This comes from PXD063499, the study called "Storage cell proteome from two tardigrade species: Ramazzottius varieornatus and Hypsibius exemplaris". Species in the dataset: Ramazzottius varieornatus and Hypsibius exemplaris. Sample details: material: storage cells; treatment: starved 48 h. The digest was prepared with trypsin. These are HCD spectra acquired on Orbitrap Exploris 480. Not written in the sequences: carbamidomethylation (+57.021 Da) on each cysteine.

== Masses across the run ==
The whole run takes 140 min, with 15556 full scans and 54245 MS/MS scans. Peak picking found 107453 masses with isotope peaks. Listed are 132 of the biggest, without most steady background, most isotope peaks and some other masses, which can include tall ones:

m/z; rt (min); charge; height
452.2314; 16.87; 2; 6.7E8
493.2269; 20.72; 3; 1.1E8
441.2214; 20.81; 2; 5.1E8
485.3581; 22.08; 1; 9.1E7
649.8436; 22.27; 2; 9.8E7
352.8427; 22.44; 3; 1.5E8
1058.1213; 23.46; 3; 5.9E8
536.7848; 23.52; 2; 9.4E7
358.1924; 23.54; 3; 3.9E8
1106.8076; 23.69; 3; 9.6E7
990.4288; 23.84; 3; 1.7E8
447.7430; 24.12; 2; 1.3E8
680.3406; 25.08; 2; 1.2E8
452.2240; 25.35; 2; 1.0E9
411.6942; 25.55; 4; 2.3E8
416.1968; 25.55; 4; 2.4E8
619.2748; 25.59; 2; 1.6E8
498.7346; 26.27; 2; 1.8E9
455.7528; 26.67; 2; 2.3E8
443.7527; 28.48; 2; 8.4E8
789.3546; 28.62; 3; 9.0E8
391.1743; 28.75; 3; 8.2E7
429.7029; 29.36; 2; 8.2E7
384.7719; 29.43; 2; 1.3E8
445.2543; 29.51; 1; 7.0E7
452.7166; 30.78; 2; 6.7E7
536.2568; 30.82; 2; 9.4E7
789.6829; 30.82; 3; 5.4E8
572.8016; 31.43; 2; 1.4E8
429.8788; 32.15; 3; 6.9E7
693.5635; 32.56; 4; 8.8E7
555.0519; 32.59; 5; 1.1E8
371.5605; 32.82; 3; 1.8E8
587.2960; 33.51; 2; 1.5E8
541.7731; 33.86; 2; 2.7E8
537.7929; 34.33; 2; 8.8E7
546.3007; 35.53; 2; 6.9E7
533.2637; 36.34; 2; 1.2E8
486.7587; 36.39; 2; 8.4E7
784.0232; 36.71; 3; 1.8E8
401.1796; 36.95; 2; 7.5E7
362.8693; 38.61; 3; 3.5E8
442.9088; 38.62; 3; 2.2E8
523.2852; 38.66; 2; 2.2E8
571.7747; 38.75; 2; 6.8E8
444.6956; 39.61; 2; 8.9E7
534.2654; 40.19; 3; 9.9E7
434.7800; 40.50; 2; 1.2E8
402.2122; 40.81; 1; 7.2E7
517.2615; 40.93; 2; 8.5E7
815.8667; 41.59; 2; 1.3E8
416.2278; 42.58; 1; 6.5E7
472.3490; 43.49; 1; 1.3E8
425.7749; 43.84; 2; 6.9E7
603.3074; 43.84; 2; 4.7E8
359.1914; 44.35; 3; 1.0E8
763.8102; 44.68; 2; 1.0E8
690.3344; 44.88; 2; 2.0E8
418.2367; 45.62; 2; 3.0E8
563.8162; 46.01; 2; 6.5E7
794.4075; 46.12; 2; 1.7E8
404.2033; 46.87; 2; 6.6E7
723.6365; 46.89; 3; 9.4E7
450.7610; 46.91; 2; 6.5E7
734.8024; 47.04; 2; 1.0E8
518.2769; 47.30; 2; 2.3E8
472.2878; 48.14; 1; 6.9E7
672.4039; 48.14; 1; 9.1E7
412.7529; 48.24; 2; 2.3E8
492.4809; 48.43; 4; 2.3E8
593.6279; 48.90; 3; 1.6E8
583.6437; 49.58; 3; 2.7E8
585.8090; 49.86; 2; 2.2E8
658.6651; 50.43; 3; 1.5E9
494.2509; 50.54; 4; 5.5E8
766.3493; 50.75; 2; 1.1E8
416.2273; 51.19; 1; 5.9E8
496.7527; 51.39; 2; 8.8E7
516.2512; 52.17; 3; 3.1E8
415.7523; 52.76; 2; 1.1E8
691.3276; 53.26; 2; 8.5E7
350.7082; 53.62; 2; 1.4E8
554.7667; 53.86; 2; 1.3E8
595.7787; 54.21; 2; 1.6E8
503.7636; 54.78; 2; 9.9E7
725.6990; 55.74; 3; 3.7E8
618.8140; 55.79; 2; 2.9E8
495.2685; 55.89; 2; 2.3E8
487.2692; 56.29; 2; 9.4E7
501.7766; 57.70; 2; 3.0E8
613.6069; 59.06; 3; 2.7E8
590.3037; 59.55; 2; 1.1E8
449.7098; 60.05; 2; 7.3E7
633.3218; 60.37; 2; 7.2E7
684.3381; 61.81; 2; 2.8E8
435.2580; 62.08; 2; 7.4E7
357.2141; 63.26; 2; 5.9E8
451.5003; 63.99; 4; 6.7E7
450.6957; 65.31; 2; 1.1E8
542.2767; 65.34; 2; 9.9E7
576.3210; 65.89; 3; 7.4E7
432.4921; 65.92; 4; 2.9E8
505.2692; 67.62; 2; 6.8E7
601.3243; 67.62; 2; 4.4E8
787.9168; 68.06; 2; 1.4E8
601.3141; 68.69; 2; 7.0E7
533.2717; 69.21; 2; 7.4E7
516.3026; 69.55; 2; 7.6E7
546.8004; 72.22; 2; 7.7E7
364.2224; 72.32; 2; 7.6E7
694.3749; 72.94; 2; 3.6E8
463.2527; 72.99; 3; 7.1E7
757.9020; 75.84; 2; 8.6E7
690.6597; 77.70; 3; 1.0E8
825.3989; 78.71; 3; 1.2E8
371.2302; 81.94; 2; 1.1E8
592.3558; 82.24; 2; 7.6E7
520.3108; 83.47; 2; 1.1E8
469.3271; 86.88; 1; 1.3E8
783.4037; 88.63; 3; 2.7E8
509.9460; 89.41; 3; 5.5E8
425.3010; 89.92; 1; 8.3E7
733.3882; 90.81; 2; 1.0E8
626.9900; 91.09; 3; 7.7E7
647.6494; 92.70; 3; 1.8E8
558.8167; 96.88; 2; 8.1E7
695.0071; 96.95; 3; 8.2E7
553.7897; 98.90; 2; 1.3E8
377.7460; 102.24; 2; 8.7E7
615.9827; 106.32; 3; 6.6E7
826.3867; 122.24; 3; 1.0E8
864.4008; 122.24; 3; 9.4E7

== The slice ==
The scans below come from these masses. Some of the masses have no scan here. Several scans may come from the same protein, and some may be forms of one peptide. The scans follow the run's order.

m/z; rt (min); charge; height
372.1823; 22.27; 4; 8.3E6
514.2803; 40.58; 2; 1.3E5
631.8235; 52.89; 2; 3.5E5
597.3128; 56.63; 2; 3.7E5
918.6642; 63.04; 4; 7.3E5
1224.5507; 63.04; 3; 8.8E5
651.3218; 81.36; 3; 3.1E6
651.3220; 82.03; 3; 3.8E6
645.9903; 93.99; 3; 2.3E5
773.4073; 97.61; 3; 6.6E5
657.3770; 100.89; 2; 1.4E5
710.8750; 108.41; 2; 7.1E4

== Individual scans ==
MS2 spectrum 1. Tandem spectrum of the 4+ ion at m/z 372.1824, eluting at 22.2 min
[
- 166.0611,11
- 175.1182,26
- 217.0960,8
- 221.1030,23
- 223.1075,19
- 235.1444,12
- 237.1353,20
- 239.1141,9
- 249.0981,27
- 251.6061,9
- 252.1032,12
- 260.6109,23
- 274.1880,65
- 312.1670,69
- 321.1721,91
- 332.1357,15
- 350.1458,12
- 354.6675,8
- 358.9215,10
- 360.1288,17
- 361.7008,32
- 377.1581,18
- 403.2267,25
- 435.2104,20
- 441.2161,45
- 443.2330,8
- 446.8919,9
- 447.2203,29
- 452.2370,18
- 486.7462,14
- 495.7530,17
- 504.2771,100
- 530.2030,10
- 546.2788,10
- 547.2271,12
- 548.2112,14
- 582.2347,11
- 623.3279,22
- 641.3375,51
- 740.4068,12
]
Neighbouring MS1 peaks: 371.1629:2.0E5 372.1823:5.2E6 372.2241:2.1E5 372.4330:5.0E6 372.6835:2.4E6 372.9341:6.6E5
Rank 1: EQHTSYVHTEVR
Probability correct: 99%
Not ruled out: none in contention
From: CAHS4 (RvY_00868-1, A0A1D1UP25)
Labelled peaks: 175.1182 y1, 221.1030 internal HT-18, 237.1353 internal VH, 239.1141 internal HT, 274.1880 y2, 312.1670 y5-18^2+, 321.1721 y5^2+, 361.7008 y6-18^2+, 377.1581 b3-18, 403.2267 y3, 443.2330 y7-18^2+, 452.2370 y7^2+, 486.7462 y8-18^2+, 495.7530 y8^2+, 504.2771 y4, 546.2788 y9^2+, 623.3279 y5-18, 641.3375 y5, 740.4068 y6

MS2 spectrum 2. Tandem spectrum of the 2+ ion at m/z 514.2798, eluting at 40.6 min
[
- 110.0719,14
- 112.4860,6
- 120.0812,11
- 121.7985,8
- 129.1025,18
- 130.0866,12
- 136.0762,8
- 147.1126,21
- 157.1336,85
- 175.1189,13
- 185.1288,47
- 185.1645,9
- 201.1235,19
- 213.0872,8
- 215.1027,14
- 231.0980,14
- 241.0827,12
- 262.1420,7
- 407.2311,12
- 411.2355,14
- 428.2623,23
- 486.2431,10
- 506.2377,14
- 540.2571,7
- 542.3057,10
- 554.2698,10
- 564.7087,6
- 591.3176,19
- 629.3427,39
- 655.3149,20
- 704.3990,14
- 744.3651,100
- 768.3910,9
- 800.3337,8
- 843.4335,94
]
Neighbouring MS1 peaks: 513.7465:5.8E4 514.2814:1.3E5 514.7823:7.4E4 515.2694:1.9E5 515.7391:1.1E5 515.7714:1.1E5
Rank 1: ALVDSNPGVR
Probability correct: 98%
Not ruled out: none in contention
From: TOG domain-containing protein (RvY_15449-1, A0A1D1W1R7)
Labelled peaks: 157.1336 a2, 175.1189 y1, 185.1288 b2, 215.1027 internal VD, 411.2355 y4-17, 428.2623 y4, 542.3057 y5, 629.3427 y6, 744.3651 y7, 843.4335 y8

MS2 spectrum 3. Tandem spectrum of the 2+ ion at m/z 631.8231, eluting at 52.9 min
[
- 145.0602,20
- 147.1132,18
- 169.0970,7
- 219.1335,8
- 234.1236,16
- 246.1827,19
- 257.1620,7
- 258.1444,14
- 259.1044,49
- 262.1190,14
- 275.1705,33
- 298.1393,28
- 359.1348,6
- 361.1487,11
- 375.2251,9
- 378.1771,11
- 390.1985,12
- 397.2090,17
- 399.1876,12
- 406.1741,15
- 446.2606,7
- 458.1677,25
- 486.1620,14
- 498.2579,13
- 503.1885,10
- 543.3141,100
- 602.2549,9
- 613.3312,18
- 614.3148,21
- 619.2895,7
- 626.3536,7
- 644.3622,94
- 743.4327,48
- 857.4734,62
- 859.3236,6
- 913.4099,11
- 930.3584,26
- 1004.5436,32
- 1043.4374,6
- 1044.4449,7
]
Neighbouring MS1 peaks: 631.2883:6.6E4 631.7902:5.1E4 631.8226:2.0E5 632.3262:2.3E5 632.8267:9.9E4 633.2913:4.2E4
Rank 1: SGNFNVTPAEVK
Probability correct: 99%
Not ruled out: none in contention
From: Profilin (RvY_04273-1, A0A1D1UR28)
Labelled peaks: 145.0602 b2, 147.1132 y1, 169.0970 internal PA, 234.1236 internal NF-28, 246.1827 y2, 259.1044 b3, 262.1190 internal NF, 298.1393 internal PAE, 375.2251 y3, 378.1771 a4, 397.2090 internal PAEV, 399.1876 internal TPAE, 406.1741 b4, 446.2606 y4, 503.1885 b5-17, 543.3141 y5, 602.2549 b6-17, 619.2895 b6, 626.3536 y6-18, 644.3622 y6, 743.4327 y7, 857.4734 y8, 1004.5436 y9

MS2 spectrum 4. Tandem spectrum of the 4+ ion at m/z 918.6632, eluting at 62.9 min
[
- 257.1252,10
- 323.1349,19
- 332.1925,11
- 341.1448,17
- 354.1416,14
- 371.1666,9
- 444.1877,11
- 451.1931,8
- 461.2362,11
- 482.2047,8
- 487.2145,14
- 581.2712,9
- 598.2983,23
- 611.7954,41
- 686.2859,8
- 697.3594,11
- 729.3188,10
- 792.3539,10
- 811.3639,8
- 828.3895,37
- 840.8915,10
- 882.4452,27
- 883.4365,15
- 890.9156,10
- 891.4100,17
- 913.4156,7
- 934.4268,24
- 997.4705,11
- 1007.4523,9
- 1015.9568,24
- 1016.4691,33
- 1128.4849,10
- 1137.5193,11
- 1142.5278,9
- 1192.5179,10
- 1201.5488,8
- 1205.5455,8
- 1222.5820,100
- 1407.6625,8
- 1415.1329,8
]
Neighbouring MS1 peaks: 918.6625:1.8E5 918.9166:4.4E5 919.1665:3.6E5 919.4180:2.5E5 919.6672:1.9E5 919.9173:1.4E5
Rank 1: [+42.0106]-STQQQNVQWEQNQYSTGTNGQPQDGQVHEANK
Probability correct: 90%
Not ruled out: none in contention
From: CAHS4 (RvY_00868-1, A0A1D1UP25)
Labelled peaks: 257.1252 internal QQ, 332.1925 y3, 341.1448 b3-18, 371.1666 internal QQN, 444.1877 internal QWE, 461.2362 y4, 487.2145 b4, 581.2712 y5-17, 598.2983 y5, 611.7954 y11^2+, 697.3594 y6, 729.3188 b6, 811.3639 b7-17, 828.3895 b7, 882.4452 y8, 890.9156 y17^2+, 891.4100 y17^2+ isotope, 934.4268 y18^2+, 997.4705 y9, 1007.4523 y19-17^2+, 1015.9568 y19^2+, 1142.5278 b9, 1192.5179 y22-17^2+, 1205.5455 y11-17, 1222.5820 y11, 1407.6625 y13

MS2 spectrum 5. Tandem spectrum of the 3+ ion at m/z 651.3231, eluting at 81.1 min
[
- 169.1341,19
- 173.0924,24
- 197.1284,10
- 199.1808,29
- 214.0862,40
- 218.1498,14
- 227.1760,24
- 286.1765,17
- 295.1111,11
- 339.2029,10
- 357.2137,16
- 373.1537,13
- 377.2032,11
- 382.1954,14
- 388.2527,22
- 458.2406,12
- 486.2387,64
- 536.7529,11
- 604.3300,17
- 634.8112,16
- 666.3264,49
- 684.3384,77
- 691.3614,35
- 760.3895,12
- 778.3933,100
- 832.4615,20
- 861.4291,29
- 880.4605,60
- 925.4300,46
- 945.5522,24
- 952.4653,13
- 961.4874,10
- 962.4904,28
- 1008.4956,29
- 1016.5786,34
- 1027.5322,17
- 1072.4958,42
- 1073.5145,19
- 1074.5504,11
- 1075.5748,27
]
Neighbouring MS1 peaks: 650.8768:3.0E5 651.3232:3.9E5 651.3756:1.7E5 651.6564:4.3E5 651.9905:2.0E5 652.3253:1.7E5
Rank 1: M[+15.9949]PQLPTPVFM[+15.9949]SSSEGLAK
Probability correct: 99%
Not ruled out: none in contention
From: CAHS4 (RvY_00868-1, A0A1D1UP25)
Labelled peaks: 169.1341 internal PV-28, 197.1284 internal PV, 218.1498 y2, 295.1111 internal FM[+15.9949], 339.2029 internal PQL, 373.1537 b3, 388.2527 y4, 458.2406 a4, 486.2387 b4, 536.7529 y10^2+, 604.3300 y6, 634.8112 y12^2+, 666.3264 b6-18, 684.3384 b6, 691.3614 y7, 760.3895 y8-18, 778.3933 y8, 861.4291 y9-64, 880.4605 b8, 925.4300 y9, 1008.4956 y10-64, 1027.5322 b9, 1072.4958 y10

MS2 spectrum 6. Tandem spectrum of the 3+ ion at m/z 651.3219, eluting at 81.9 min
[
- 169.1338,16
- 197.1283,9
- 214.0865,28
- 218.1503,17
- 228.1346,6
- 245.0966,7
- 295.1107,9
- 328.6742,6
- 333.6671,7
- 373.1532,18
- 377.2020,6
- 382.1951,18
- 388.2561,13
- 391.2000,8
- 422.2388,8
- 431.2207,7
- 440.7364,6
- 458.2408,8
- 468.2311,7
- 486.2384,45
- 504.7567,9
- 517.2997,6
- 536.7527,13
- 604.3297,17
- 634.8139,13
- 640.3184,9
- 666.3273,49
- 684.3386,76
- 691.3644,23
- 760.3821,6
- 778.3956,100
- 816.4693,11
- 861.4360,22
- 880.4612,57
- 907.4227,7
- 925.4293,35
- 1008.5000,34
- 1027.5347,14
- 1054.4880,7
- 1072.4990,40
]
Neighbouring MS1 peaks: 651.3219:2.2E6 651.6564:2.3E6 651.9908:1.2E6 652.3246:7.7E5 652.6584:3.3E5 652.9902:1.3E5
Same precursor as scan 5. Recurring here: that scan's y4, y6, y7, y8, y9, y10, y10^2+ and y12^2+.
Rank 1: M[+15.9949]PQLPTPVFM[+15.9949]SSSEGLAK
Probability correct: 98%
Not ruled out: none in contention
From: CAHS4 (RvY_00868-1, A0A1D1UP25)
Labelled peaks: 169.1338 internal PV-28, 197.1283 internal PV, 218.1503 y2, 245.0966 b2, 295.1107 internal FM[+15.9949], 373.1532 b3, 388.2561 y4, 422.2388 b4-64, 458.2408 a4, 468.2311 b4-18, 486.2384 b4, 504.7567 y10-64^2+, 517.2997 y5, 536.7527 y10^2+, 604.3297 y6, 634.8139 y12^2+, 666.3273 b6-18, 684.3386 b6, 691.3644 y7, 760.3821 y8-18, 778.3956 y8, 861.4360 y9-64, 880.4612 b8, 907.4227 y9-18, 925.4293 y9, 1008.5000 y10-64, 1027.5347 b9, 1054.4880 y10-18, 1072.4990 y10

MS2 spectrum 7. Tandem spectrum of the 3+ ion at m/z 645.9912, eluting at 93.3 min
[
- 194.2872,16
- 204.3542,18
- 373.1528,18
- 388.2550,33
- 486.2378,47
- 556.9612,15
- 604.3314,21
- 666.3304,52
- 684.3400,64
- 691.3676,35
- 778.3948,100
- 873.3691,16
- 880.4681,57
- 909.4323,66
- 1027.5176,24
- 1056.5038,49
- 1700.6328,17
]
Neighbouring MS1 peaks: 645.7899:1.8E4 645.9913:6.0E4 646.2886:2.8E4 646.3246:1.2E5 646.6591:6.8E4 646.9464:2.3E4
Against scan 6, this peptide measures about 15.99 Da lighter. The peaks in common include scan 6's b4, b6, b8, b9, y4, y6, y7 and y8. Shifted by that mass: that scan's y9 to 909.4323, y10 to 1056.5038.
Rank 1: M[+15.9949]PQLPTPVFMSSSEGLAK
Probability correct: 99%
Not ruled out: none in contention
From: CAHS4 (RvY_00868-1, A0A1D1UP25)
Labelled peaks: 373.1528 b3, 388.2550 y4, 486.2378 b4, 604.3314 y6, 666.3304 b6-18, 684.3400 b6, 691.3676 y7, 778.3948 y8, 880.4681 b8, 909.4323 y9, 1027.5176 b9, 1056.5038 y10

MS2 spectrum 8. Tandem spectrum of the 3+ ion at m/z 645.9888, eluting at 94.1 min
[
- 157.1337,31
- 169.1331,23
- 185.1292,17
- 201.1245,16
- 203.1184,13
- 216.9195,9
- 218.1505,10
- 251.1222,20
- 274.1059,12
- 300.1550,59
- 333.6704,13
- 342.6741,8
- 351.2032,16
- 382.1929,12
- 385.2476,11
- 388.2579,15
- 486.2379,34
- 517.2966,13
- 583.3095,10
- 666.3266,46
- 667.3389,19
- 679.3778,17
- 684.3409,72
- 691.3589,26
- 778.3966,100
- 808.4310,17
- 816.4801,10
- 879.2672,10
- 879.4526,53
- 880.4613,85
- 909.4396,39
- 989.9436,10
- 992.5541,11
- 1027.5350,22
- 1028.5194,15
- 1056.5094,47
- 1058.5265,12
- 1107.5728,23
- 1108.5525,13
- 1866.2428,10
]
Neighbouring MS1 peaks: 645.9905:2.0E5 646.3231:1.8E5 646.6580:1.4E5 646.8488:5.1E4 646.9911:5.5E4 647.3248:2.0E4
Same precursor as scan 7. Shared peaks include scan 7's b6, b8, b9, y4, y7, y8, y9 and y10.
Rank 1: M[+15.9949]PQLPTPVFMSSSEGLAK
Probability correct: 98%
Not ruled out: none in contention
From: CAHS4 (RvY_00868-1, A0A1D1UP25)
Labelled peaks: 157.1337 internal LA-28, 185.1292 internal LA, 201.1245 y2-17, 218.1505 y2, 274.1059 internal SEG, 300.1550 internal EGL, 388.2579 y4, 486.2379 b4, 517.2966 y5, 666.3266 b6-18, 684.3409 b6, 691.3589 y7, 778.3966 y8, 880.4613 b8, 909.4396 y9, 1027.5350 b9, 1056.5094 y10

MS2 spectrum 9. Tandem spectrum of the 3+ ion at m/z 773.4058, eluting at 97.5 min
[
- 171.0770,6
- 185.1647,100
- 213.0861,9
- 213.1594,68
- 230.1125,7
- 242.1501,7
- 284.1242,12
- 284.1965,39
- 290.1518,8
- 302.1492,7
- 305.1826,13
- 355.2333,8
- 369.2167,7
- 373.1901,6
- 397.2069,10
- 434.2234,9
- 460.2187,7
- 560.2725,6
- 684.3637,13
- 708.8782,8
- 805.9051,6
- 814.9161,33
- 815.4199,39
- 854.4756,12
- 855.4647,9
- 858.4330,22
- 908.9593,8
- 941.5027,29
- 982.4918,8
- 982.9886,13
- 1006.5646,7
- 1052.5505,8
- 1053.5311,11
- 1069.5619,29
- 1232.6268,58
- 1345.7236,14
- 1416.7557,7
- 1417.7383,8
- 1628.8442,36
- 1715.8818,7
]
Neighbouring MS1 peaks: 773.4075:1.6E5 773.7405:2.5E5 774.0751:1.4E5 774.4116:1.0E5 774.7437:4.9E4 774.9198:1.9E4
Rank 1: LVAAFTSPDALYQSGLHLEGTK
Probability correct: 99%
Not ruled out: none in contention
From: Profilin (RvY_04273-1, A0A1D1UR28)
Labelled peaks: 185.1647 a2, 213.0861 internal PD, 213.1594 b2, 242.1501 internal VAA, 284.1242 internal PDA, 284.1965 b3, 290.1518 internal AAF, 305.1826 y3, 355.2333 b4, 397.2069 internal PDAL, 434.2234 y4, 560.2725 internal PDALY, 684.3637 y6, 708.8782 y13^2+, 805.9051 y15-18^2+, 814.9161 y15^2+, 815.4199 y15^2+ isotope, 854.4756 y8, 858.4330 y16^2+, 908.9593 y17^2+, 941.5027 y9, 982.4918 y18^2+, 982.9886 y18^2+ isotope, 1052.5505 y10-17, 1053.5311 y20^2+, 1069.5619 y10, 1232.6268 y11, 1345.7236 y12, 1416.7557 y13, 1628.8442 y15, 1715.8818 y16

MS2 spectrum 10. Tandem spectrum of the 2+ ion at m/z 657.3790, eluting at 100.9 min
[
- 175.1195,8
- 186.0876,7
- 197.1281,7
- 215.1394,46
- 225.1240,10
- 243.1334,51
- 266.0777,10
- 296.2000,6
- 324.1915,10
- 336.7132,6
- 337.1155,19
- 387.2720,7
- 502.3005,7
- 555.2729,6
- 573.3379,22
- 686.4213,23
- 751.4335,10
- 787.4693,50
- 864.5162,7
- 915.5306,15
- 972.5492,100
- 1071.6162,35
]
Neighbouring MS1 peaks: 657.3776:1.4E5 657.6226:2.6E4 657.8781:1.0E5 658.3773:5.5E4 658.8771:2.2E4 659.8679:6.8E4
Rank 1: ELVGQTIADLVR
Probability correct: 90%
Not ruled out: none in contention
From: TOG domain-containing protein (RvY_15449-1, A0A1D1W1R7)
Labelled peaks: 175.1195 y1, 186.0876 internal GQ, 215.1394 a2, 225.1240 b2-18, 243.1334 b2, 324.1915 b3-18, 387.2720 y3, 502.3005 y4, 573.3379 y5, 686.4213 y6, 787.4693 y7, 915.5306 y8, 972.5492 y9, 1071.6162 y10

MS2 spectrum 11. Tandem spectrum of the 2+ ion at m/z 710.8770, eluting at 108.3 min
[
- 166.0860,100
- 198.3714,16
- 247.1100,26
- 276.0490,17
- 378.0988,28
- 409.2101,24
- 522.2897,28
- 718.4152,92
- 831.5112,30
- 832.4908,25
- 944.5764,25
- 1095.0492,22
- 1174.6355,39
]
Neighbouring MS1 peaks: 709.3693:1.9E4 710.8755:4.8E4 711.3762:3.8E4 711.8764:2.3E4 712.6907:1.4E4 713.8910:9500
Rank 1: VM[+15.9949]DDILPVLFDK
Probability correct: 99%
Not ruled out: none in contention
From: TOG domain-containing protein (RvY_15449-1, A0A1D1W1R7)
Labelled peaks: 247.1100 b2, 378.0988 internal M[+15.9949]DD, 409.2101 y3, 522.2897 y4, 718.4152 y6, 831.5112 y7, 944.5764 y8, 1174.6355 y10

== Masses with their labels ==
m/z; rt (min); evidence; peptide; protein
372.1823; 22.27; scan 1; EQHTSYVHTEVR; CAHS4 (A0A1D1UP25)
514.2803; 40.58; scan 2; ALVDSNPGVR; TOG domain-containing protein (A0A1D1W1R7)
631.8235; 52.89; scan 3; SGNFNVTPAEVK; Profilin (A0A1D1UR28)
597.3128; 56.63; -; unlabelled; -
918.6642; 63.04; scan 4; [+42.0106]-STQQQNVQWEQNQYSTGTNGQPQDGQVHEANK; CAHS4 (A0A1D1UP25)
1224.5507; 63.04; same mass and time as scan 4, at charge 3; [+42.0106]-STQQQNVQWEQNQYSTGTNGQPQDGQVHEANK; CAHS4 (A0A1D1UP25)
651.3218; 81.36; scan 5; M[+15.9949]PQLPTPVFM[+15.9949]SSSEGLAK; CAHS4 (A0A1D1UP25)
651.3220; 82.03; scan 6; M[+15.9949]PQLPTPVFM[+15.9949]SSSEGLAK; CAHS4 (A0A1D1UP25)
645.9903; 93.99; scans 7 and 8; M[+15.9949]PQLPTPVFMSSSEGLAK; CAHS4 (A0A1D1UP25)
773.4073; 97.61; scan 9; LVAAFTSPDALYQSGLHLEGTK; Profilin (A0A1D1UR28)
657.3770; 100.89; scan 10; ELVGQTIADLVR; TOG domain-containing protein (A0A1D1W1R7)
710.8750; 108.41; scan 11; VM[+15.9949]DDILPVLFDK; TOG domain-containing protein (A0A1D1W1R7)

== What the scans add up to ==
- Scans 1, 4, 5, 6, 7 and 8: 3 peptides of CAHS4 (RvY_00868-1, A0A1D1UP25). These scans cover residues 2-63 of its 224 residues.
- Scans 2, 10 and 11: 3 peptides of TOG domain-containing protein (RvY_15449-1, A0A1D1W1R7). These scans cover residues 1941-1950, 1968-1979 and 2207-2218 of its 2594 residues.
- Scans 3 and 9: 2 peptides of Profilin (RvY_04273-1, A0A1D1UR28). These scans cover residues 34-45 and 47-68 of its 127 residues.